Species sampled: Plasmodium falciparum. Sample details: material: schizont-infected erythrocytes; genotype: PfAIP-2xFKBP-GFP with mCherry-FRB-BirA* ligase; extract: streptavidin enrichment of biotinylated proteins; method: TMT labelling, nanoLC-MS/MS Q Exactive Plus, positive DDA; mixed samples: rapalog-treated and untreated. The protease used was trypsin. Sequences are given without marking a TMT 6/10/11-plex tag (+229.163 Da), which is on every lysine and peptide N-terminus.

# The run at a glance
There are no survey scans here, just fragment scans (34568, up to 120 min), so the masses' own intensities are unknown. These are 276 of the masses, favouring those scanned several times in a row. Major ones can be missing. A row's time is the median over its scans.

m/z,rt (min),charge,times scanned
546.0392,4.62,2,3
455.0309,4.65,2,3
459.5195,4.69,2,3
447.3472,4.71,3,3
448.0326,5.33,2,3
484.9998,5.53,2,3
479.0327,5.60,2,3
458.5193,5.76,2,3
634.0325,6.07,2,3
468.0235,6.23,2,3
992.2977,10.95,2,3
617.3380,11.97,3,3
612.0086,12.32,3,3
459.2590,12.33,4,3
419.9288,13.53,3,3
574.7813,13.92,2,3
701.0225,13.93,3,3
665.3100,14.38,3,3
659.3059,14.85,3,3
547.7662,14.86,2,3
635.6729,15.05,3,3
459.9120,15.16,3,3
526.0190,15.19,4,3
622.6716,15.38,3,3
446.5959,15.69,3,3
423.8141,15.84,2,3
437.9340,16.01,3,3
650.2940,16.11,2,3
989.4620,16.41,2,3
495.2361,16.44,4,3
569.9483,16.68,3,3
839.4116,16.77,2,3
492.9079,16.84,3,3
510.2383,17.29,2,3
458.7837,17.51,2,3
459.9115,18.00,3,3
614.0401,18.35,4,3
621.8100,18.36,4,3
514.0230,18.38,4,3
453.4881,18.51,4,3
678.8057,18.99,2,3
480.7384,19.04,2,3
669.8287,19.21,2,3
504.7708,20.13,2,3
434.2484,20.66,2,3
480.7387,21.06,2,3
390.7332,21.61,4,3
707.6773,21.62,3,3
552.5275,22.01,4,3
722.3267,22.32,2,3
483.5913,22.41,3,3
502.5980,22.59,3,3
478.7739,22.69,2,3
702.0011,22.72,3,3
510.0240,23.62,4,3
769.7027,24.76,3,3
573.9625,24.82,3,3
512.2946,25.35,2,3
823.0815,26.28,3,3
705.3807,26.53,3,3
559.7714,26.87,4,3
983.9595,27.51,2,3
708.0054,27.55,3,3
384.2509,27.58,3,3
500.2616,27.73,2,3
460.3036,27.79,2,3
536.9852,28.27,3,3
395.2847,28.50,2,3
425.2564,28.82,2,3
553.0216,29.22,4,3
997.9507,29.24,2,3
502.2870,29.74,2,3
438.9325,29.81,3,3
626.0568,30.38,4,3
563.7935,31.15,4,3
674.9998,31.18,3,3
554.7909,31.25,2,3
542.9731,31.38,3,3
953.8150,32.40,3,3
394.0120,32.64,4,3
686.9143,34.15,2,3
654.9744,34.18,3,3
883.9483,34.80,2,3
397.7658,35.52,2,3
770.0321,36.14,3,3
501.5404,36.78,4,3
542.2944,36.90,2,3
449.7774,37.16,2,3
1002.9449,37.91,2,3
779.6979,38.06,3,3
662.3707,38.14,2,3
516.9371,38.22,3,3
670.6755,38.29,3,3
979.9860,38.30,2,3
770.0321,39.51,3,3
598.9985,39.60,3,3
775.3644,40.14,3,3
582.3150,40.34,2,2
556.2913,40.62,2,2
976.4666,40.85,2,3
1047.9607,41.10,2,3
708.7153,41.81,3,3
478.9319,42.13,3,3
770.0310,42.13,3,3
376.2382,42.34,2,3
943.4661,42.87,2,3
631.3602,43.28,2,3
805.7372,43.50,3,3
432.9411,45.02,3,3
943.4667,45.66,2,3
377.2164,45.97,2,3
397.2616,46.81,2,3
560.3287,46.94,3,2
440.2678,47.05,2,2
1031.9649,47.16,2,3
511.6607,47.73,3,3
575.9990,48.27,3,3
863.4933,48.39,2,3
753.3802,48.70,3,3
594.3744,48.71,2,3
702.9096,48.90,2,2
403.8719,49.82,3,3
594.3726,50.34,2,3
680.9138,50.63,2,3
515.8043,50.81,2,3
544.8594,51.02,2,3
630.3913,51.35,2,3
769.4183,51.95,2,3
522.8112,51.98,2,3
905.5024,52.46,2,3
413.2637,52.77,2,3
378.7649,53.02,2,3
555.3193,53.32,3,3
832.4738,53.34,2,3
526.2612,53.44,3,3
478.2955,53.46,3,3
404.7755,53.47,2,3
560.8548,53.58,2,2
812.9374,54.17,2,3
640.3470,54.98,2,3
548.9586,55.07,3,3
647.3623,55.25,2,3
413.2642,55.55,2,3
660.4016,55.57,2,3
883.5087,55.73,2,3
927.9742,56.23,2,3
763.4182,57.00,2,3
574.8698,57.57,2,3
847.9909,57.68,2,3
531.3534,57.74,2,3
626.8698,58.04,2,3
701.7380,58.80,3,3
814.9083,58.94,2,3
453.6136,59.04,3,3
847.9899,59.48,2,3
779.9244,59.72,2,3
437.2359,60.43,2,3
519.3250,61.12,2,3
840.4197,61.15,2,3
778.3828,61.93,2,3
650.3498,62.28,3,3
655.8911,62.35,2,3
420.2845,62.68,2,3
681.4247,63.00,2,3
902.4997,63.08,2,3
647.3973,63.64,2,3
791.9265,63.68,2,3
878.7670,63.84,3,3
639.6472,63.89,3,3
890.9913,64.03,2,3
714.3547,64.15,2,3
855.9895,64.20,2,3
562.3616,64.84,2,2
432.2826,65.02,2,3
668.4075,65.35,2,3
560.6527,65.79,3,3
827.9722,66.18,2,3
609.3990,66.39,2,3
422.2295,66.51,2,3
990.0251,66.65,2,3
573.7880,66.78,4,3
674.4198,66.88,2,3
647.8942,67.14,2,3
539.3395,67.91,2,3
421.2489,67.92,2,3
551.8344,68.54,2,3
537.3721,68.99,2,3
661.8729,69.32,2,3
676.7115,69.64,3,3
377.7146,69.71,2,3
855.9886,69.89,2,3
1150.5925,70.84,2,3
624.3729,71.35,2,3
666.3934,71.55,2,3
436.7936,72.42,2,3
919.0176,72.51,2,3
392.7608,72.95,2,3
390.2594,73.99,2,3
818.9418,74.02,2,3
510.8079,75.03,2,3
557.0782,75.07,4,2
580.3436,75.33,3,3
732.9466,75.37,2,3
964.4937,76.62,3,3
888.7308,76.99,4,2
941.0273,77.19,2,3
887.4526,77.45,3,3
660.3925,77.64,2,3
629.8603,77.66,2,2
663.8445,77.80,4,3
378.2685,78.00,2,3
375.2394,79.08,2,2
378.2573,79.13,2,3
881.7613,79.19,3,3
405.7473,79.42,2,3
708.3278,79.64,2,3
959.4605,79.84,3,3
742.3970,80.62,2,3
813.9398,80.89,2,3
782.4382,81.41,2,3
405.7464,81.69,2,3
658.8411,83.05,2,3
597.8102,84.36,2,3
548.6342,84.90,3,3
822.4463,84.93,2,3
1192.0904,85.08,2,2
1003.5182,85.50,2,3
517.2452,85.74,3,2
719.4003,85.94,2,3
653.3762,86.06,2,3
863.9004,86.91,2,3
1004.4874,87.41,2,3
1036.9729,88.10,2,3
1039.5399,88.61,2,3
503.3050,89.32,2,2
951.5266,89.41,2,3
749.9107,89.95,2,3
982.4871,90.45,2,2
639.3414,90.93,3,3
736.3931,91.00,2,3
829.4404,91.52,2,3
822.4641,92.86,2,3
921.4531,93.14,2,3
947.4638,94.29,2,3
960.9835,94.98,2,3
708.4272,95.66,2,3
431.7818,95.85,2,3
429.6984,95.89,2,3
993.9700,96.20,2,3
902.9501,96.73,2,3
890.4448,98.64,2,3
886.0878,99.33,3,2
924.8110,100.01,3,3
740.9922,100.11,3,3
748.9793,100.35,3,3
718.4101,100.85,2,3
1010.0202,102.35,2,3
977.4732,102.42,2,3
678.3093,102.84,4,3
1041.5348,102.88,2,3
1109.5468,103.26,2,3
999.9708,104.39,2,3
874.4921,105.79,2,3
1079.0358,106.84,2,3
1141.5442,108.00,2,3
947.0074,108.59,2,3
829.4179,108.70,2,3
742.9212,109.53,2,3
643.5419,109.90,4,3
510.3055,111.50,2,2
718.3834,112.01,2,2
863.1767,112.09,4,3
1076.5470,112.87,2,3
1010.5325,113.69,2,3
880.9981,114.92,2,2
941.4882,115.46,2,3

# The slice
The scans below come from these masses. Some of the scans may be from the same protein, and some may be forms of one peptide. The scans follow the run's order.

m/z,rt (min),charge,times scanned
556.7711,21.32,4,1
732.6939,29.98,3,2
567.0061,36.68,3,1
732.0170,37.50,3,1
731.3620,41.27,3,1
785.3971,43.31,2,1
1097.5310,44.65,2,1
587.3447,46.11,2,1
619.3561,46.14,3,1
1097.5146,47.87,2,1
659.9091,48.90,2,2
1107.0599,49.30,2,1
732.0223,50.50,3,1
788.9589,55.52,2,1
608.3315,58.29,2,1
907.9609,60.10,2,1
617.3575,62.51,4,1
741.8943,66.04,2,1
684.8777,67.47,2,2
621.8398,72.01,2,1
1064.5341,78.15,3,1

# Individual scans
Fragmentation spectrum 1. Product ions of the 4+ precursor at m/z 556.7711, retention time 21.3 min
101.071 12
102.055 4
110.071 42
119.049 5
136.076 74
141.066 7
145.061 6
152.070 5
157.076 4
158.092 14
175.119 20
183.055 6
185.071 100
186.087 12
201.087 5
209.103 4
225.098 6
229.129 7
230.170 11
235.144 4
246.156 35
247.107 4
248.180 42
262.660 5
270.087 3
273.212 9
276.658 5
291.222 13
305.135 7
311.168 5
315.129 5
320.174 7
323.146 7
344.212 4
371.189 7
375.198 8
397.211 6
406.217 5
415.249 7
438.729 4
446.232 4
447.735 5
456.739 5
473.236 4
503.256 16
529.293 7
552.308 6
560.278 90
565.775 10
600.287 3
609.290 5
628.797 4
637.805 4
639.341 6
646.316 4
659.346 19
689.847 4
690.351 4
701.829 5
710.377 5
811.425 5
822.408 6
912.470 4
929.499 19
Fragment matches: imm Q = 101.07; imm E = 102.06; imm H = 110.07; imm Y = 136.08; SG internal = 145.06; y1-NH3 = 158.09; y1 = 175.12; GQ internal = 186.09; AE internal = 201.09; AH internal = 209.10; HS internal = 225.10; y2-NH3 = 229.13; intact tag = 230.17; y2 = 246.16; b3²⁺ = 276.66; b4-H2O²⁺ = 311.17; GGAE internal = 315.13; b4²⁺ = 320.17; b1 = 344.21; y3 = 375.20; b6-H2O²⁺ = 397.21; b6²⁺ = 406.22; b2 = 415.25; y4 = 446.23; b7-H2O²⁺ = 447.74; b7²⁺ = 456.74; y5 = 503.26; b3 = 552.31; y6 = 560.28; b8²⁺ = 565.78; b9-H2O²⁺ = 600.29; b9²⁺ = 609.29; b10-H2O²⁺ = 628.80; b10²⁺ = 637.81; b4 = 639.34; y7 = 659.35; b11²⁺ = 701.83; b5 = 710.38; b6 = 811.43; y8 = 822.41; b7 = 912.47
Hits:
1. NAHSATTW[+31.9898]SGQYVGGAEAR: probable

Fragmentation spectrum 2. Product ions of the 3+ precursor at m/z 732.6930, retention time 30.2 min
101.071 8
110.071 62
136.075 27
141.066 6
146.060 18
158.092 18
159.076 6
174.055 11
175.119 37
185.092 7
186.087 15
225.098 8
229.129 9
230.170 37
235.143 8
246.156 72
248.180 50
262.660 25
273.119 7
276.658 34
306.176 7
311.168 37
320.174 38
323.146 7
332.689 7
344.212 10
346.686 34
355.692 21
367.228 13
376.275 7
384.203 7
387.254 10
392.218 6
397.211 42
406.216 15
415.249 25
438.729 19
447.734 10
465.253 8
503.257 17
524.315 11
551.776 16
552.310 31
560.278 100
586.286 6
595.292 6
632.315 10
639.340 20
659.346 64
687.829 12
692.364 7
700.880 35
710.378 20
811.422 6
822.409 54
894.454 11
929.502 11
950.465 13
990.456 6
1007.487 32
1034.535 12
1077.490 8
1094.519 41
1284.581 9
Relative to scan 1, this peptide measures about 28.00 Da lighter. Recurring here: that scan's b6, b6²⁺, y1, y2, y5, y6, y7 and y8. Shifted by that mass, divided by the ion's charge: that scan's b8²⁺ to 551.78, b9²⁺ to 595.29, b11²⁺ to 687.83.
Fragment matches: imm Q = 101.07; imm H = 110.07; imm Y = 136.08; SA-H2O internal = 141.07; y1-NH3 = 158.09; SA internal = 159.08; y1 = 175.12; GQ internal = 186.09; HS internal = 225.10; y2-NH3 = 229.13; intact tag = 230.17; y2 = 246.16; SGQ internal = 273.12; b3²⁺ = 276.66; b4-H2O²⁺ = 311.17; b4²⁺ = 320.17; b1 = 344.21; b5-H2O²⁺ = 346.69; b5²⁺ = 355.69; a2 = 387.25; b6-H2O²⁺ = 397.21; b6²⁺ = 406.22; b2 = 415.25; b7-H2O²⁺ = 447.73; y5 = 503.26; a3 = 524.32; b8²⁺ = 551.78; b3 = 552.31; y6 = 560.28; b9-H2O²⁺ = 586.29; b9²⁺ = 595.29; b4 = 639.34; y7 = 659.35; b11²⁺ = 687.83; b5-H2O = 692.36; b5 = 710.38; b6 = 811.42; y8 = 822.41; b7-H2O = 894.45; y9 = 950.47; y10-NH3 = 990.46; y10 = 1007.49; y11-NH3 = 1077.49; y11 = 1094.52
Hits:
1. NAHSATTW[+3.9949]SGQYVGGAEAR: probable

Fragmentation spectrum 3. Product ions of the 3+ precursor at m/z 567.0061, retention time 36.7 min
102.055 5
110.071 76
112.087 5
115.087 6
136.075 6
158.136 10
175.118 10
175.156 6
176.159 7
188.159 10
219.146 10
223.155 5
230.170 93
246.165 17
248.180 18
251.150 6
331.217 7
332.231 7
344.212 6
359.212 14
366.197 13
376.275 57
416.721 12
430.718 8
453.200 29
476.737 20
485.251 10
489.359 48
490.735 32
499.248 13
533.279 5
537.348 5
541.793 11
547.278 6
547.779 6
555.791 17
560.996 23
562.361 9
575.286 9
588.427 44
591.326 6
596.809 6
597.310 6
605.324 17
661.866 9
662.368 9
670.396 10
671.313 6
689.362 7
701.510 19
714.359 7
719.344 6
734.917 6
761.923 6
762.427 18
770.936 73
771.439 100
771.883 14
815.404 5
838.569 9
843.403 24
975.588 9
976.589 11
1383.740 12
Fragment matches: imm E = 102.06; imm H = 110.07; imm R-NH3 = 112.09; HL-CO internal = 223.16; intact tag = 230.17; HL internal = 251.15; a1 = 331.22; b1 = 359.21; b4²⁺ = 366.20; y1 = 376.28; b5²⁺ = 430.72; y2 = 489.36; b6-NH3²⁺ = 490.74; b6²⁺ = 499.25; b7-NH3²⁺ = 547.28; b7-NH3²⁺ iso1 = 547.78; b7²⁺ = 555.79; precursor-NH3³⁺ = 561.00; y7²⁺ = 562.36; b3 = 575.29; y3 = 588.43; b8-NH3²⁺ = 596.81; b8-NH3²⁺ iso1 = 597.31; b8²⁺ = 605.32; b9²⁺ = 661.87; b9²⁺ iso1 = 662.37; y9²⁺ = 670.40; y4 = 701.51; b4-NH3 = 714.36; y5 = 838.57; b5-NH3 = 843.40
Hits:
1. ESEREHLVIK selected as M+1: secure

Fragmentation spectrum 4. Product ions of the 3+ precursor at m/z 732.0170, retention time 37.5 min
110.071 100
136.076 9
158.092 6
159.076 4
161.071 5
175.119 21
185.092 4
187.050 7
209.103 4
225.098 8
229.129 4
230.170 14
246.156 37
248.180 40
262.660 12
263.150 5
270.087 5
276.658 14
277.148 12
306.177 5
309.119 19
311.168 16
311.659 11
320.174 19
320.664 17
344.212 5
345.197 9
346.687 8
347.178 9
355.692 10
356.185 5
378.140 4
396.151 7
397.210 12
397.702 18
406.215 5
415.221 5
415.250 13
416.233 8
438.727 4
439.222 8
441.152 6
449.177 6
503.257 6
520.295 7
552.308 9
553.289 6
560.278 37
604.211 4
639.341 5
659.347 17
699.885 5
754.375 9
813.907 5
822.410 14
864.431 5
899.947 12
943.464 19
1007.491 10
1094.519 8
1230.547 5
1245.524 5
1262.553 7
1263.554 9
Fragment matches: imm H = 110.07; imm Y = 136.08; y1-NH3 = 158.09; SA internal = 159.08; y1 = 175.12; AH internal = 209.10; HS internal = 225.10; y2-NH3 = 229.13; intact tag = 230.17; y2 = 246.16; b3²⁺ = 276.66; b4-H2O²⁺ = 311.17; b4-NH3²⁺ = 311.66; b4²⁺ = 320.17; b1 = 344.21; b5-H2O²⁺ = 346.69; b5-NH3²⁺ = 347.18; b5²⁺ = 355.69; b6-H2O²⁺ = 397.21; b6-NH3²⁺ = 397.70; b6²⁺ = 406.22; b2 = 415.25; y5 = 503.26; b3 = 552.31; y6 = 560.28; b4 = 639.34; y7 = 659.35; y8 = 822.41
Hits:
1. NAHSATTWSGQ[+0.9840]YVGGAEAR selected as M+1: outside chance
2. N[+0.9840]AHSATTWSGQYVGGAEAR selected as M+1: outside chance

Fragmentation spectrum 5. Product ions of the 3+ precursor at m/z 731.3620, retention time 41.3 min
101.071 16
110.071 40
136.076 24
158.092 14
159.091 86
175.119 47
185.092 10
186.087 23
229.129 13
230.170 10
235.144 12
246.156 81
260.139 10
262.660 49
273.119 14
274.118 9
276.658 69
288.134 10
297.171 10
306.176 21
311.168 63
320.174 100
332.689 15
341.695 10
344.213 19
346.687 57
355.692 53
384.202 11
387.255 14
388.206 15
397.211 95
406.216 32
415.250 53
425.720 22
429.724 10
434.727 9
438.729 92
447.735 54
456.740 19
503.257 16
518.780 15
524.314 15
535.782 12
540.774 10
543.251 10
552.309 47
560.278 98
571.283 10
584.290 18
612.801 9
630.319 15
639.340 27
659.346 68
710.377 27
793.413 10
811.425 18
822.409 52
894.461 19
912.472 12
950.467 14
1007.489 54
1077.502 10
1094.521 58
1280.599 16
Against scan 2, this peptide measures about 3.99 Da lighter. Recurring here: scan 2's y2, y5, y6, y7, y8, y9, y10 and y11.
Fragment matches: imm Q = 101.07; imm H = 110.07; imm Y = 136.08; y1-NH3 = 158.09; imm W = 159.09; y1 = 175.12; GQ internal = 186.09; y2-NH3 = 229.13; intact tag = 230.17; y2 = 246.16; TW-CO internal = 260.14; SGQ internal = 273.12; WS internal = 274.12; b3²⁺ = 276.66; TW internal = 288.13; b4-H2O²⁺ = 311.17; b4²⁺ = 320.17; b1 = 344.21; b5-H2O²⁺ = 346.69; b5²⁺ = 355.69; a2 = 387.26; b6-H2O²⁺ = 397.21; b6²⁺ = 406.22; b2 = 415.25; b7-H2O²⁺ = 447.74; b7²⁺ = 456.74; y5 = 503.26; a3 = 524.31; b8-H2O²⁺ = 540.77; y6-NH3 = 543.25; b3 = 552.31; y6 = 560.28; b9-H2O²⁺ = 584.29; b10-H2O²⁺ = 612.80; b4 = 639.34; y7 = 659.35; b5 = 710.38; b6-H2O = 793.41; b6 = 811.43; y8 = 822.41; b7-H2O = 894.46; b7 = 912.47; y9 = 950.47; y10 = 1007.49; y11-NH3 = 1077.50; y11 = 1094.52; y12 = 1280.60
Hits:
1. NAHSATTWSGQYVGGAEAR: secure

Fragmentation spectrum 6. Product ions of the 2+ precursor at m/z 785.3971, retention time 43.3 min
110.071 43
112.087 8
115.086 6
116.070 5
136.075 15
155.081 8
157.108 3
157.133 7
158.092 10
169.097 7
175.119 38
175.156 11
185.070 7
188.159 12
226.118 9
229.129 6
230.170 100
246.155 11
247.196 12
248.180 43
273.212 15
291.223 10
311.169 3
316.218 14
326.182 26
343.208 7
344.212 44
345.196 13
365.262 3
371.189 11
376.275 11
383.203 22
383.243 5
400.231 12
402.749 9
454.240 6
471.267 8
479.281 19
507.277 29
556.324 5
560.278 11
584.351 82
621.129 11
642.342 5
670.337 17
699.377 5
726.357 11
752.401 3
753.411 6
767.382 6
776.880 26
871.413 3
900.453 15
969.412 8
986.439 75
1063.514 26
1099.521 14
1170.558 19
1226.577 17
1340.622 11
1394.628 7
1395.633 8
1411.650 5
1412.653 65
Fragment matches: imm R-NH3 = 112.09; imm Y = 136.08; GP internal = 155.08; y1-H2O = 157.11; y1-NH3 = 158.09; PA internal = 169.10; y1 = 175.12; AGP internal = 226.12; y2-NH3 = 229.13; intact tag = 230.17; y2 = 246.16; a1 = 316.22; y3-NH3 = 326.18; y3 = 343.21; b1 = 344.21; y4-NH3 = 383.20; y4 = 400.23; y5-NH3 = 454.24; y5 = 471.27; a2 = 479.28; b2 = 507.28; y6 = 584.35; a3 = 642.34; b3 = 670.34; y7 = 699.38; precursor-NH3²⁺ = 776.88; b5 = 871.41; y9 = 900.45; b6-NH3 = 969.41; b6 = 986.44; y10 = 1063.51; b7 = 1099.52; b8 = 1170.56; y11 = 1226.58
Hits:
1. NYYNSDIAGPAR: secure

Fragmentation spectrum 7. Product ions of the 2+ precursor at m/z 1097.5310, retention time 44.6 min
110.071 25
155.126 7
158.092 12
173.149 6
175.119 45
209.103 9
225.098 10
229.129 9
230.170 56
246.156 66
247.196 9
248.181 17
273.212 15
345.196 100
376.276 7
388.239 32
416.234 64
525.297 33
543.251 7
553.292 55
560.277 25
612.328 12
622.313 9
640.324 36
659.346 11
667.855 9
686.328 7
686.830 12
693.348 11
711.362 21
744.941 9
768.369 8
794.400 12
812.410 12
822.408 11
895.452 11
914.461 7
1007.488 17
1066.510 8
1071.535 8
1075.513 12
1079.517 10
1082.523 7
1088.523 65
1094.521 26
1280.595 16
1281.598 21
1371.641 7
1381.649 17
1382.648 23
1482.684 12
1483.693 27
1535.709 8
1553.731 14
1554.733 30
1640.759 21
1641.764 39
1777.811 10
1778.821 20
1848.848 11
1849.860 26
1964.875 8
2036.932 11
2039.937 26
Fragment matches: imm H = 110.07; y1-NH3 = 158.09; y1 = 175.12; AH internal = 209.10; HS internal = 225.10; y2-NH3 = 229.13; intact tag = 230.17; y2 = 246.16; b1 = 345.20; a2 = 388.24; b2 = 416.23; a3 = 525.30; y6-NH3 = 543.25; b3 = 553.29; y6 = 560.28; a4 = 612.33; b4-H2O = 622.31; b4 = 640.32; y7 = 659.35; b11²⁺ = 686.33; b11²⁺ iso1 = 686.83; b5-H2O = 693.35; b5 = 711.36; y15-H2O²⁺ = 768.37; b6-H2O = 794.40; b6 = 812.41; y8 = 822.41; b7-H2O = 895.45; y10 = 1007.49; precursor-NH3²⁺ = 1088.52; y11 = 1094.52; y12 = 1280.60; y12 iso1 = 1281.60; b11 = 1371.64; y13 = 1381.65; y13 iso1 = 1382.65; y14 = 1482.68; y14 iso1 = 1483.69; y15-H2O = 1535.71; y15 = 1553.73; y15 iso1 = 1554.73; y16 = 1640.76; y16 iso1 = 1641.76; y17 = 1777.81; y17 iso1 = 1778.82; y18 = 1848.85; y18 iso1 = 1849.86
Hits:
1. N[+0.9840]AHSATTWSGQYVGGAEAR selected as M+1: probable

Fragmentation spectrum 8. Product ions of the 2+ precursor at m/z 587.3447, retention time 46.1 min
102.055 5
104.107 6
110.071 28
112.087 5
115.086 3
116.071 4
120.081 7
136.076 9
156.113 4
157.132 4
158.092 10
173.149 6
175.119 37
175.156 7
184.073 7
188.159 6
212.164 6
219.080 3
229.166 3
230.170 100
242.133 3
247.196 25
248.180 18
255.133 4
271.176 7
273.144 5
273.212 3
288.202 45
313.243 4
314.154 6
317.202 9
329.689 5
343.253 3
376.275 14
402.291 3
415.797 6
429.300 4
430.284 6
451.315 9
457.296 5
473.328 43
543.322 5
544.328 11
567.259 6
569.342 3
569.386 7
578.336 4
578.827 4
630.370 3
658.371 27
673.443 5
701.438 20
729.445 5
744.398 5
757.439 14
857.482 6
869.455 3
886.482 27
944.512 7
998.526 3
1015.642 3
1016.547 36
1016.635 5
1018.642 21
Fragment matches: imm E = 102.06; imm R-NH3 = 112.09; y1-NH3 = 158.09; y1 = 175.12; intact tag = 230.17; y2-NH3 = 271.18; y2 = 288.20; b1 = 317.20; a2 = 402.29; b2 = 430.28; b3 = 544.33; precursor-H2O²⁺ = 578.34; precursor-NH3²⁺ = 578.83; b4 = 658.37; a5 = 729.45; y6 = 744.40; b5 = 757.44; y7 = 857.48; b6-NH3 = 869.46; b6 = 886.48
Hits:
1. SINNVELR: secure

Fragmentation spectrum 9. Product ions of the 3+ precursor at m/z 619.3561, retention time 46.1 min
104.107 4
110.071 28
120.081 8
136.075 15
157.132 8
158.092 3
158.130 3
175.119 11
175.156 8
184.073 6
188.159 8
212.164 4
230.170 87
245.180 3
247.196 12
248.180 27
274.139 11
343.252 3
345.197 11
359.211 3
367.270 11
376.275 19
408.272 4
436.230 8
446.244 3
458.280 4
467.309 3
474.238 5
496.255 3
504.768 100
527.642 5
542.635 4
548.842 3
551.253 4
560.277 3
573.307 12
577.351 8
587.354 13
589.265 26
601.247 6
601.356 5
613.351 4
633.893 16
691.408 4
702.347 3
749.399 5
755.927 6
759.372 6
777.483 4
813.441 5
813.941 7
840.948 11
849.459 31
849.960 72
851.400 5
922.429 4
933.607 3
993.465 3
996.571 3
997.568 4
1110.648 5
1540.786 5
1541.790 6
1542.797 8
Fragment matches: imm Y = 136.08; intact tag = 230.17; b1 = 345.20; y2²⁺ = 367.27; y1 = 376.28; a2 = 446.24; y4²⁺ = 467.31; b2 = 474.24; y5²⁺ = 548.84; y6²⁺ = 577.35; b3 = 589.27; y7²⁺ = 633.89; y8²⁺ = 691.41; b4 = 702.35; y9²⁺ = 755.93; b5 = 759.37; b6 = 922.43; y4 = 933.61; b7 = 993.47
Hits:
1. DEDIGYAEKK selected as M+1: secure

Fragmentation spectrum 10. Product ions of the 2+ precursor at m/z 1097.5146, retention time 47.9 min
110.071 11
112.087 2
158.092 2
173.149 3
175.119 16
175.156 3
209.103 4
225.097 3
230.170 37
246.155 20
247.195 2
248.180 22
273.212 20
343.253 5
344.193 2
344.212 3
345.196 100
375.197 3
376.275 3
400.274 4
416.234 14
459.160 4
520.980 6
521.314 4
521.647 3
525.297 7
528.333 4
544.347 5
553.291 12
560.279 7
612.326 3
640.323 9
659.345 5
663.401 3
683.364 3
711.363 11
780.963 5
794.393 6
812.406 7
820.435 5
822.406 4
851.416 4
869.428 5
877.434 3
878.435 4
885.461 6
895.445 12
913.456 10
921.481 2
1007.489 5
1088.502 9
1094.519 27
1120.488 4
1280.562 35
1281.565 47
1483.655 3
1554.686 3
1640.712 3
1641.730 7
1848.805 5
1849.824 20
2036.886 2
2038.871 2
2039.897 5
Fragment matches: imm H = 110.07; imm R-NH3 = 112.09; y1-NH3 = 158.09; y1 = 175.12; AH internal = 209.10; HS internal = 225.10; intact tag = 230.17; y2 = 246.16; b1 = 345.20; y3 = 375.20; b2 = 416.23; a3 = 525.30; b3 = 553.29; y6 = 560.28; a4 = 612.33; b4 = 640.32; y7 = 659.35; a5 = 683.36; b5 = 711.36; b6-H2O = 794.39; b6 = 812.41; y8 = 822.41; a7 = 885.46; b7-H2O = 895.45; b7 = 913.46; y10 = 1007.49; y11 = 1094.52
Hits:
1. N[+0.9840]AHSATTWSGQYVGGAEAR selected as M+1: favoured
2. N[+0.9840]AHSATTWSGQ[+0.9840]YVGGAEAR: outside chance
The 1 Da shift has two readings: isotope or deamidation.

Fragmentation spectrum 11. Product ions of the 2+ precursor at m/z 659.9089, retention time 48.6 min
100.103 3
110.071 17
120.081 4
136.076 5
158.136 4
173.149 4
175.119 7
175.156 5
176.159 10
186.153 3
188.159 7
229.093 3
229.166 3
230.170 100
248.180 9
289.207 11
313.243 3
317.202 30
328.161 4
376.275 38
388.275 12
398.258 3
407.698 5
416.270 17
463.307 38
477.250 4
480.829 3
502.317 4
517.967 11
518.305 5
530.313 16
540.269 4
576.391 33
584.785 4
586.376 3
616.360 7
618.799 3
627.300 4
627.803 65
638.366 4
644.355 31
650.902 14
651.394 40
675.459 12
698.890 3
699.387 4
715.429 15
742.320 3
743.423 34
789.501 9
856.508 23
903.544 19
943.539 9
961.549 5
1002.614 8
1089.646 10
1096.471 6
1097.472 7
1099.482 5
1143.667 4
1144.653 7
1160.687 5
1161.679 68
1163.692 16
Fragment matches: NN internal = 229.09; intact tag = 230.17; a1 = 289.21; b1 = 317.20; VNN internal = 328.16; y1 = 376.28; a2 = 388.28; b2-H2O = 398.26; b2 = 416.27; y2 = 463.31; a3 = 502.32; b3 = 530.31; y3 = 576.39; a4 = 616.36; b4 = 644.36; precursor-H2O²⁺ = 650.90; precursor-NH3²⁺ = 651.39; y4 = 675.46; a5 = 715.43; b5 = 743.42; y5 = 789.50; b6 = 856.51; y6 = 903.54; b7 = 943.54; y7 = 1002.61
Hits:
1. SVNNVISK: secure

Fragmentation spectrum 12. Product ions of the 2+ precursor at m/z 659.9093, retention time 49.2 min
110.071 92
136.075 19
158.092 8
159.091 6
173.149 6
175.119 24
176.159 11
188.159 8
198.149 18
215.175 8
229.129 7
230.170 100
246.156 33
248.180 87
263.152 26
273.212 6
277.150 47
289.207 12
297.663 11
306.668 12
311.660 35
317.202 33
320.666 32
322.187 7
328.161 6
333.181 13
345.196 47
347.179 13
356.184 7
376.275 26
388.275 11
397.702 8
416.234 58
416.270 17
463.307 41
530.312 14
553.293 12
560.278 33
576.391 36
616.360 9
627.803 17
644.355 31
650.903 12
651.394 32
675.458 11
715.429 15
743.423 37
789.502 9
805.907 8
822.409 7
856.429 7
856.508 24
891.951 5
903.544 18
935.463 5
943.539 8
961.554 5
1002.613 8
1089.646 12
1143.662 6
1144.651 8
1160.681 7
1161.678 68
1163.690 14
Same precursor as scan 11. Recurring here: scan 11's b7, y1, y2, y3, y4, y5, y6 and y7.
Fragment matches: intact tag = 230.17; a1 = 289.21; b1 = 317.20; VNN internal = 328.16; y1 = 376.28; a2 = 388.28; b2 = 416.27; y2 = 463.31; b3 = 530.31; y3 = 576.39; a4 = 616.36; b4 = 644.36; precursor-H2O²⁺ = 650.90; precursor-NH3²⁺ = 651.39; y4 = 675.46; a5 = 715.43; b5 = 743.42; y5 = 789.50; b6 = 856.51; y6 = 903.54; b7 = 943.54; y7 = 1002.61
Hits:
1. SVNNVISK: secure

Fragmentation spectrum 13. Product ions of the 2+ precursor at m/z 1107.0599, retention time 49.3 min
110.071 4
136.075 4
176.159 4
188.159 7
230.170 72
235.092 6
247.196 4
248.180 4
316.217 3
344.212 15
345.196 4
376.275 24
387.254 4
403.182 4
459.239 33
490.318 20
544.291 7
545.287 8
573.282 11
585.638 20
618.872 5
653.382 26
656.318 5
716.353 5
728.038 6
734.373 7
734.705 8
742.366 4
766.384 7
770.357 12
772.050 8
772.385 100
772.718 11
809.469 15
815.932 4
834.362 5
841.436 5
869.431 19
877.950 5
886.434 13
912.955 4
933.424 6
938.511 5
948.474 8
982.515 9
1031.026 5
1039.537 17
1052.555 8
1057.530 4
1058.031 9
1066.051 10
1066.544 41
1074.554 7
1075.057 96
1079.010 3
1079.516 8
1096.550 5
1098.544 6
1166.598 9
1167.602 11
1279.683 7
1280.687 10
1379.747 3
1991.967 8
Fragment matches: imm Y = 136.08; intact tag = 230.17; a1 = 316.22; b1 = 344.21; y1 = 376.28; b2 = 459.24; y2 = 490.32; a3 = 545.29; b3 = 573.28; y3 = 653.38; b4-CH4SO = 656.32; b5-CH4SO = 770.36; y5 = 809.47; b5 = 834.36; b6-CH4SO = 869.43; b6 = 933.42; y6 = 938.51; b7-CH4SO = 982.52; y7 = 1052.56; precursor-CH4SO²⁺ = 1074.55; precursor-CH4SO²⁺ iso1 = 1075.06; b8-CH4SO = 1096.55; y8 = 1166.60; y8 iso1 = 1167.60; y9 = 1279.68; y9 iso1 = 1280.69
Hits:
1. NDNM[+15.9949]NVINNEGVYNK selected as M+1: secure

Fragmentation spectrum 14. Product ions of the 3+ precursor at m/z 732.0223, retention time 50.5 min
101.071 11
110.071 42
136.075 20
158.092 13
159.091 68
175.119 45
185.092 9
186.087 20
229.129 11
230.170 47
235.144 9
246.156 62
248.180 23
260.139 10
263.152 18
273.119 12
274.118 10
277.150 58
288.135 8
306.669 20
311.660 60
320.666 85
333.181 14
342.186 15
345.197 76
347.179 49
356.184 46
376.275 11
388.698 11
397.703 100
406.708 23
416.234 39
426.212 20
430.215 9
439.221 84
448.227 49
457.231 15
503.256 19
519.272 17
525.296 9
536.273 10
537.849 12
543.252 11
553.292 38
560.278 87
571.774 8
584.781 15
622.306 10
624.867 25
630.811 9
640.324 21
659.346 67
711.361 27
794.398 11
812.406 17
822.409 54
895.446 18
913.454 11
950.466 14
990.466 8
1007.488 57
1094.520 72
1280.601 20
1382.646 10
Fragment matches: imm Q = 101.07; imm H = 110.07; imm Y = 136.08; y1-NH3 = 158.09; imm W = 159.09; y1 = 175.12; GQ internal = 186.09; y2-NH3 = 229.13; intact tag = 230.17; y2 = 246.16; TW-CO internal = 260.14; SGQ internal = 273.12; WS internal = 274.12; b3²⁺ = 277.15; TW internal = 288.14; b4-H2O²⁺ = 311.66; b4²⁺ = 320.67; b1 = 345.20; b5-H2O²⁺ = 347.18; b5²⁺ = 356.18; b6-H2O²⁺ = 397.70; b6²⁺ = 406.71; b2 = 416.23; b7-H2O²⁺ = 448.23; b7²⁺ = 457.23; y5 = 503.26; a3 = 525.30; y6-NH3 = 543.25; b3 = 553.29; y6 = 560.28; b9-H2O²⁺ = 584.78; b4 = 640.32; y7 = 659.35; b5 = 711.36; b6-H2O = 794.40; b6 = 812.41; y8 = 822.41; b7-H2O = 895.45; b7 = 913.45; y9 = 950.47; y10-NH3 = 990.47; y10 = 1007.49; y11 = 1094.52; y12 = 1280.60
Hits:
1. N[+0.9840]AHSATTWSGQYVGGAEAR selected as M+1: probable

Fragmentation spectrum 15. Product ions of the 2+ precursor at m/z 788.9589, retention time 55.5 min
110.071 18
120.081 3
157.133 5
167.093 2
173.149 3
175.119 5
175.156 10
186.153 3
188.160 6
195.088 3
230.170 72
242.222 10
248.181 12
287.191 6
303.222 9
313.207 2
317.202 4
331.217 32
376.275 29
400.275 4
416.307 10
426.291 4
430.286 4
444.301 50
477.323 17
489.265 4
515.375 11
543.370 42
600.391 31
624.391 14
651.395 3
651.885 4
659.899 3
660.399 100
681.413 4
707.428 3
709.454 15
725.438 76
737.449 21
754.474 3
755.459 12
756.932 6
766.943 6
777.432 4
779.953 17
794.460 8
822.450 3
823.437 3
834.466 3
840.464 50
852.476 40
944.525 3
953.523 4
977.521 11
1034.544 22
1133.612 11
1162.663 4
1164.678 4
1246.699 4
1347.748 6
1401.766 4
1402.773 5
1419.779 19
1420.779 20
Fragment matches: imm H = 110.07; imm F = 120.08; GH-CO internal = 167.09; GH internal = 195.09; intact tag = 230.17; a1 = 303.22; b1 = 331.22; y1 = 376.28; a2 = 416.31; b2-H2O = 426.29; b2 = 444.30; y2 = 477.32; y6²⁺ = 489.27; a3 = 515.38; b3 = 543.37; b4 = 600.39; y3 = 624.39; y4-H2O = 707.43; a5 = 709.45; y4 = 725.44; b5 = 737.45; precursor-H2O²⁺ = 779.95; y5-H2O = 822.45; y5-NH3 = 823.44; b6-H2O = 834.47; y5 = 840.46; b6 = 852.48; b7 = 953.52; y6 = 977.52; y7 = 1034.54; y8 = 1133.61; y9 = 1246.70
Hits:
1. TLVGHDTFTK: secure

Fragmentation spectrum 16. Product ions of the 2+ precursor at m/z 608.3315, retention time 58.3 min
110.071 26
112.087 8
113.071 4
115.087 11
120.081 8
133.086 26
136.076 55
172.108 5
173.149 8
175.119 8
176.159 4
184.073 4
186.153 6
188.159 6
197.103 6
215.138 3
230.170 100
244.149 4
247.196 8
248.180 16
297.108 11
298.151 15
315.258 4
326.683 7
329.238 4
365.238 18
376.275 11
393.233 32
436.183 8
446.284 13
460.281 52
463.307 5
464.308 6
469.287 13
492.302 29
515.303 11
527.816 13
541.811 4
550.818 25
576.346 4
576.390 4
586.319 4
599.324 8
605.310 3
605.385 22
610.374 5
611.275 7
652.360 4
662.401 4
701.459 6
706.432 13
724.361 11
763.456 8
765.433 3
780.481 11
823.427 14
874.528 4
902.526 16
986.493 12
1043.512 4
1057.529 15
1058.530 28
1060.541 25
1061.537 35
Fragment matches: imm R-NH3 = 112.09; imm Y = 136.08; intact tag = 230.17; y2 = 297.11; a1 = 365.24; b1 = 393.23; y3-NH3 = 436.18; b6²⁺ = 460.28; a2 = 464.31; b2 = 492.30; b7²⁺ = 541.81; precursor-H2O²⁺ = 599.32; b3 = 605.39; y5 = 611.28; b4 = 706.43; y6 = 724.36; b5 = 763.46; y7 = 823.43; b6-NH3 = 902.53
Hits:
1. YVLTGRYD: secure

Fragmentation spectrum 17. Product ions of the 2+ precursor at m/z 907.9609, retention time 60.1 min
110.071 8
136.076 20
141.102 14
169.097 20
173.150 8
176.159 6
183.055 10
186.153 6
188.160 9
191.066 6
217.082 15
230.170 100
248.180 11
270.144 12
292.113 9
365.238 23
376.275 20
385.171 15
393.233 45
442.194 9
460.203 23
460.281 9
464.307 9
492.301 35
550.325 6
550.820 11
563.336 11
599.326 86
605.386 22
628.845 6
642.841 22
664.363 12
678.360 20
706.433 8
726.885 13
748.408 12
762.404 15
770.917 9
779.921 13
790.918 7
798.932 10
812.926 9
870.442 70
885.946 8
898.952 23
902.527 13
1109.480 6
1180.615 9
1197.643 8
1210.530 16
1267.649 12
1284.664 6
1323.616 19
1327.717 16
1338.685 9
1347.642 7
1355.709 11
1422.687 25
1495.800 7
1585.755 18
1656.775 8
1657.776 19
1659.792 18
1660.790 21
Compared with scan 16, the neutral mass is about 599.26 Da heavier. The peaks in common include that scan's b1, b2, b3 and b4. Moved by the same mass: scan 16's y5 to 1210.53 (y12 here), y6 to 1323.62 (y13 here), y7 to 1422.69 (y14 here).
Fragment matches: imm Y = 136.08; AP-CO internal = 141.10; AP internal = 169.10; y2 = 191.07; TD internal = 217.08; intact tag = 230.17; PAT internal = 270.14; y3 = 292.11; a1 = 365.24; PATD internal = 385.17; b1 = 393.23; y5-H2O = 442.19; y5 = 460.20; a2 = 464.31; b2 = 492.30; b8²⁺ = 599.33; b3 = 605.39; b9²⁺ = 642.84; b10²⁺ = 678.36; b4 = 706.43; b11²⁺ = 726.89; b12²⁺ = 762.40; b13²⁺ = 812.93; b14²⁺ = 870.44; precursor-H2O²⁺ = 898.95; b6-NH3 = 902.53; y11 = 1109.48; b8-NH3 = 1180.62; b8 = 1197.64; y12 = 1210.53; b9-NH3 = 1267.65; y13 = 1323.62; a10 = 1327.72; b10-NH3 = 1338.69; b10 = 1355.71; y14 = 1422.69
Hits:
1. YVLTGRYDSAPATDG: secure

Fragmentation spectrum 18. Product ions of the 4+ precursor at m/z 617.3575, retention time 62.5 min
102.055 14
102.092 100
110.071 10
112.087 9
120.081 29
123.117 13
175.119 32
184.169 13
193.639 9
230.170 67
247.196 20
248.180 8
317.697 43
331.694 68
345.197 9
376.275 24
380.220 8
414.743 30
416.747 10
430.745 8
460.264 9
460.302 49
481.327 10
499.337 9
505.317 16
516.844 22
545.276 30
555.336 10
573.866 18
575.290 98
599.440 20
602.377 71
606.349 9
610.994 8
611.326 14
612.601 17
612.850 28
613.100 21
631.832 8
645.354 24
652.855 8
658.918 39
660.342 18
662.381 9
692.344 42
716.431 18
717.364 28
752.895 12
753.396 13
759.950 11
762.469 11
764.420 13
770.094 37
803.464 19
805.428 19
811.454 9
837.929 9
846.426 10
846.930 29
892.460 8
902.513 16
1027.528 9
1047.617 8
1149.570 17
Fragment matches: imm E = 102.06; imm R-NH3 = 112.09; imm F = 120.08; b1²⁺ = 193.64; intact tag = 230.17; b3²⁺ = 331.69; y1 = 376.28; b4²⁺ = 380.22; b5²⁺ = 430.75; y4²⁺ = 460.30; y2 = 505.32; y5²⁺ = 516.84; y6²⁺ = 573.87; b8²⁺ = 575.29; y7²⁺ = 602.38; precursor-H2O⁴⁺ = 612.60; precursor-NH3⁴⁺ = 612.85; precursor-NH3⁴⁺ iso1 = 613.10; b9²⁺ = 631.83; b3-NH3 = 645.35; y8²⁺ = 658.92; b10²⁺ = 660.34; b3 = 662.38; y9²⁺ = 716.43; b11²⁺ = 717.36; y10²⁺ = 759.95; y11²⁺ = 803.46; y13²⁺ = 902.51; b8 = 1149.57
Hits:
1. RFEPTSSDLGNIGKEK selected as M+1: secure

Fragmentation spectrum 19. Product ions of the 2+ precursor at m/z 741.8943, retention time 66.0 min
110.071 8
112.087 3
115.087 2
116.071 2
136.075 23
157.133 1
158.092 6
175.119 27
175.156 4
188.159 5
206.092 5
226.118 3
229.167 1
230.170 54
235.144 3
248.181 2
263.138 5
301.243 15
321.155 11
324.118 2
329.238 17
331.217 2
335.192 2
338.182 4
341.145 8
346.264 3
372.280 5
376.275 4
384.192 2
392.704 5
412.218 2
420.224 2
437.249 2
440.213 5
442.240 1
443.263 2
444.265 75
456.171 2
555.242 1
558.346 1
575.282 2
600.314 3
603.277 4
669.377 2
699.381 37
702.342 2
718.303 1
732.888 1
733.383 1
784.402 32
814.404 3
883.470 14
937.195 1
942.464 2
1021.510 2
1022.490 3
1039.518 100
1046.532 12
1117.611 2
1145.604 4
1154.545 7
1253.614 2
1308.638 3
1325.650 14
Fragment matches: imm R-NH3 = 112.09; imm Y = 136.08; y1-NH3 = 158.09; y1 = 175.12; PQ internal = 226.12; intact tag = 230.17; VY-CO internal = 235.14; VY internal = 263.14; a1 = 301.24; y2-NH3 = 321.16; b1 = 329.24; y2 = 338.18; DPQ internal = 341.15; y3-NH3 = 420.22; y3 = 437.25; PQDV internal = 440.21; b2 = 444.27; DPQD internal = 456.17; y4 = 600.31; PQDVY internal = 603.28; b4 = 669.38; y5 = 699.38; PQDVYV internal = 702.34; precursor-H2O²⁺ = 732.89; precursor-NH3²⁺ = 733.38; b5 = 784.40; y6 = 814.40; b6 = 883.47; y7 = 942.46; y8-H2O = 1021.51; y8-NH3 = 1022.49; y8 = 1039.52; b7 = 1046.53; a8 = 1117.61; b8 = 1145.60; y9 = 1154.55
Hits:
1. VDPQDVYVYR: secure

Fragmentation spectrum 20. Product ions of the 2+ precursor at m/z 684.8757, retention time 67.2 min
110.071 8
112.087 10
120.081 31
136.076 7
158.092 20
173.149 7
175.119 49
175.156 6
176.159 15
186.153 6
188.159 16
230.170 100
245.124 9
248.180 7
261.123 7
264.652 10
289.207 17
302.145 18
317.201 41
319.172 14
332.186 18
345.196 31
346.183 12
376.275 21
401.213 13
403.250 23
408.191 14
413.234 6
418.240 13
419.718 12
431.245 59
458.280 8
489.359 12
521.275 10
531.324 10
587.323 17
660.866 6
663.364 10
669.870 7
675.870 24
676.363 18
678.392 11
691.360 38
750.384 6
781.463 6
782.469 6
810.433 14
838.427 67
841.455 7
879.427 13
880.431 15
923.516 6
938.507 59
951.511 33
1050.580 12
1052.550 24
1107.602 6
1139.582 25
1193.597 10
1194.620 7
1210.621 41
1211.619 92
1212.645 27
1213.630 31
Fragment matches: imm R-NH3 = 112.09; imm F = 120.08; imm Y = 136.08; y1-NH3 = 158.09; y1 = 175.12; intact tag = 230.17; y2-NH3 = 245.12; PY internal = 261.12; a1 = 289.21; y3-NH3 = 302.15; b1 = 317.20; y3 = 319.17; y4-NH3 = 401.21; a2 = 403.25; PYF internal = 408.19; b2-H2O = 413.23; y4 = 418.24; b2 = 431.25; PYFI internal = 521.28; y5 = 531.32; a4 = 663.36; precursor-H2O²⁺ = 675.87; precursor-NH3²⁺ = 676.36; y6 = 678.39; b4 = 691.36; a5 = 810.43; b5 = 838.43; y7 = 841.46; a6 = 923.52; y8 = 938.51; b6 = 951.51; b7 = 1050.58; y9 = 1052.55; b8 = 1107.60
Hits:
1. SNPYFIVGSR: secure

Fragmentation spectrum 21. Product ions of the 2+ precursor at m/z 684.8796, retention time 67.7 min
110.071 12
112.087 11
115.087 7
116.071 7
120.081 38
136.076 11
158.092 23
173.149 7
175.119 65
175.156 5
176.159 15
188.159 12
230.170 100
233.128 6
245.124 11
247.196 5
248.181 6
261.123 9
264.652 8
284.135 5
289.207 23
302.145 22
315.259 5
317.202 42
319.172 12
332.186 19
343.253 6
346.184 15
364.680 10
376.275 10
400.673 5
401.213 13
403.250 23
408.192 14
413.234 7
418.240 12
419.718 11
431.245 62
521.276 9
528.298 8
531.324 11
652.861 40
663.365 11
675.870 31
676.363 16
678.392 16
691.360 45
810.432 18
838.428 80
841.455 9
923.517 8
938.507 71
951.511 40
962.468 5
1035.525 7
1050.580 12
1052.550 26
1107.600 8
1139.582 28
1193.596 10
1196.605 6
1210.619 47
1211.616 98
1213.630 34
The same precursor as scan 20. Recurring here: scan 20's y1, y3, y4, y5, y6, y7, y8 and y9.
Fragment matches: imm R-NH3 = 112.09; imm F = 120.08; imm Y = 136.08; y1-NH3 = 158.09; y1 = 175.12; intact tag = 230.17; PY-CO internal = 233.13; y2-NH3 = 245.12; PY internal = 261.12; a1 = 289.21; y3-NH3 = 302.15; b1 = 317.20; y3 = 319.17; y4-NH3 = 401.21; a2 = 403.25; PYF internal = 408.19; b2-H2O = 413.23; y4 = 418.24; b2 = 431.25; PYFI internal = 521.28; b3 = 528.30; y5 = 531.32; a4 = 663.37; precursor-H2O²⁺ = 675.87; precursor-NH3²⁺ = 676.36; y6 = 678.39; b4 = 691.36; a5 = 810.43; b5 = 838.43; y7 = 841.46; a6 = 923.52; y8 = 938.51; b6 = 951.51; y9-NH3 = 1035.53; b7 = 1050.58; y9 = 1052.55; b8 = 1107.60
Hits:
1. SNPYFIVGSR: secure

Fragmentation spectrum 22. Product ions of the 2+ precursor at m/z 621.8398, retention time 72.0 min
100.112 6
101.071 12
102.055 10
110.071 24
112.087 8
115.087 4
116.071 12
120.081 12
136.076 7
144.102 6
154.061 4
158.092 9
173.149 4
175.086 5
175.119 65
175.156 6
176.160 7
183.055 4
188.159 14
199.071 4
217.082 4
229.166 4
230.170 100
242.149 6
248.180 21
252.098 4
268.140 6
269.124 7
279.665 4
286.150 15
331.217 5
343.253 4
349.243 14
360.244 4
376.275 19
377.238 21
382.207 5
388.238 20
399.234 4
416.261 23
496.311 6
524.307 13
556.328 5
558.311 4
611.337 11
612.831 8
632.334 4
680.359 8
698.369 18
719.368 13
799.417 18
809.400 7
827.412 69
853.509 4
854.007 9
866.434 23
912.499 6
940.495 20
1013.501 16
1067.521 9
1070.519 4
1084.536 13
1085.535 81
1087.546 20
Fragment matches: imm Q = 101.07; imm E = 102.06; imm R-NH3 = 112.09; imm F = 120.08; y1-NH3 = 158.09; y1 = 175.12; SE-H2O internal = 199.07; SE internal = 217.08; intact tag = 230.17; LQ internal = 242.15; y2-NH3 = 286.15; a1 = 349.24; b1 = 377.24; y3-NH3 = 399.23; y3 = 416.26; a2 = 496.31; b2 = 524.31; b3 = 611.34; precursor-H2O²⁺ = 612.83; y5 = 632.33; b4-H2O = 680.36; b4 = 698.37; y6 = 719.37; a5 = 799.42; b5-H2O = 809.40; b5 = 827.41; y7 = 866.43; a6 = 912.50; b6 = 940.50
Hits:
1. FFSSELQR: secure

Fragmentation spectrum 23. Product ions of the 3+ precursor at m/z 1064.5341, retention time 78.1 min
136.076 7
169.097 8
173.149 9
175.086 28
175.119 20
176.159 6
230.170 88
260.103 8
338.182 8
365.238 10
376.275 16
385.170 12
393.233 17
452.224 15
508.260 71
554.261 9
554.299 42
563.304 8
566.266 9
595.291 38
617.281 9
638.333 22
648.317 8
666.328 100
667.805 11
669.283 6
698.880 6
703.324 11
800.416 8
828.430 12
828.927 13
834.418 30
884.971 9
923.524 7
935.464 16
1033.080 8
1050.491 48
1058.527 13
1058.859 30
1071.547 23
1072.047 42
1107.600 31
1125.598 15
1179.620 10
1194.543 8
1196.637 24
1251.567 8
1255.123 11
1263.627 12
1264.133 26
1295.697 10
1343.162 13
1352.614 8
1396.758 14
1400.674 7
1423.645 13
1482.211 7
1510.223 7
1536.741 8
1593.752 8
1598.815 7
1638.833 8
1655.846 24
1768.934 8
Fragment matches: imm Y = 136.08; AP internal = 169.10; y1 = 175.12; intact tag = 230.17; y2 = 338.18; a1 = 365.24; PATD internal = 385.17; b1 = 393.23; y3 = 452.22; b2 = 508.26; y4 = 566.27; b3 = 595.29; a4 = 638.33; b4-H2O = 648.32; b4 = 666.33; y11²⁺ = 828.43; y11²⁺ iso1 = 828.93; b6 = 834.42; y12²⁺ = 884.97; y5 = 923.52; b7 = 935.46; b8 = 1050.49; precursor-H2O³⁺ = 1058.53; precursor-NH3³⁺ = 1058.86; y17²⁺ = 1071.55; y17²⁺ iso1 = 1072.05; b10 = 1194.54; b11 = 1251.57; y21-NH3²⁺ = 1255.12; y21²⁺ = 1263.63; y21²⁺ iso1 = 1264.13; b12 = 1352.61; b13 = 1423.65; b14 = 1536.74; b15 = 1593.75; y10 = 1598.82; y11-NH3 = 1638.83; y11 = 1655.85; y12 = 1768.93
Hits:
1. YDSAPATDGSGTALGWTVAW[+31.9898]KNNYR: uncertain
2. YDSAPATDGSGTALGW[+31.9898]TVAWKNNYR: uncertain
Same sequence; the site is what is uncertain.

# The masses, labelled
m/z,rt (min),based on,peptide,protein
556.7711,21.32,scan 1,NAHSATTW[+31.9898]SGQYVGGAEAR,"Streptavidin (P22629) of Streptomyces avidinii, a contaminant"
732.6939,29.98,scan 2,NAHSATTW[+3.9949]SGQYVGGAEAR,"Streptavidin (P22629) of Streptomyces avidinii, a contaminant"
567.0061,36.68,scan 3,ESEREHLVIK selected as M+1,RAP2
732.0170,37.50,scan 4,NAHSATTWSGQ[+0.9840]YVGGAEAR selected as M+1 (only a guess),"Streptavidin (P22629) of Streptomyces avidinii, a contaminant, if the peptide is right"
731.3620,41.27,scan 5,NAHSATTWSGQYVGGAEAR,"Streptavidin (P22629) of Streptomyces avidinii, a contaminant"
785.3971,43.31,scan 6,NYYNSDIAGPAR,RAP2
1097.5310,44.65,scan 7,N[+0.9840]AHSATTWSGQYVGGAEAR selected as M+1,"Streptavidin (P22629) of Streptomyces avidinii, a contaminant"
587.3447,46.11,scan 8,SINNVELR,"Cation transporting ATPase, putative (Q8IBH9)"
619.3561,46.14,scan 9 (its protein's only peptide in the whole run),DEDIGYAEKK selected as M+1,"ES2 protein, putative (Q8IIQ3) (rests on one peptide)"
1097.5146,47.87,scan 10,N[+0.9840]AHSATTWSGQYVGGAEAR selected as M+1 (uncertain),"Streptavidin (P22629) of Streptomyces avidinii, a contaminant"
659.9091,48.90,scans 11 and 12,SVNNVISK,RAP2
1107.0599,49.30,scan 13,NDNM[+15.9949]NVINNEGVYNK selected as M+1,"Cation transporting ATPase, putative (Q8IBH9)"
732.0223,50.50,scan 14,N[+0.9840]AHSATTWSGQYVGGAEAR selected as M+1,"Streptavidin (P22629) of Streptomyces avidinii, a contaminant"
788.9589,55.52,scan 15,TLVGHDTFTK,"Streptavidin (P22629) of Streptomyces avidinii, a contaminant"
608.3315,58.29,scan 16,YVLTGRYD,"Streptavidin (P22629) of Streptomyces avidinii, a contaminant"
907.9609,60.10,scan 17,YVLTGRYDSAPATDG,"Streptavidin (P22629) of Streptomyces avidinii, a contaminant"
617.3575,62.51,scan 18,RFEPTSSDLGNIGKEK selected as M+1,"Cation transporting ATPase, putative (Q8IBH9)"
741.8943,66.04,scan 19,VDPQDVYVYR,"Cation transporting ATPase, putative (Q8IBH9)"
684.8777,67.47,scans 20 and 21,SNPYFIVGSR,RAP2
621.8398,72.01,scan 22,FFSSELQR,"Cation transporting ATPase, putative (Q8IBH9)"
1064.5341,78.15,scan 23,YDSAPATDGSGTALGWTVAW[+31.9898]KNNYR (site uncertain),"Streptavidin (P22629) of Streptomyces avidinii, a contaminant"

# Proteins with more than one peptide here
- Scans 1, 2, 5, 7, 10, 14, 15, 16, 17 and 23: 5 peptides of Streptavidin (P22629, Streptomyces avidinii), a common contaminant. These scans cover residues 78-127 and 147-156 of its 183 residues. Scan 4 may belong here too.
- Scans 3, 6, 11, 12, 20 and 21: 4 peptides of Rhoptry-associated protein 2 (RAP2, Q9U432). These scans cover residues 153-162, 183-192 and 230-249 of its 398 residues.
- Scans 8, 13, 18, 19 and 22: 5 peptides of Cation transporting ATPase, putative (PF3D7_0727800, Q8IBH9). These scans cover residues 68-83, 94-116, 572-581 and 1055-1062 of its 1918 residues.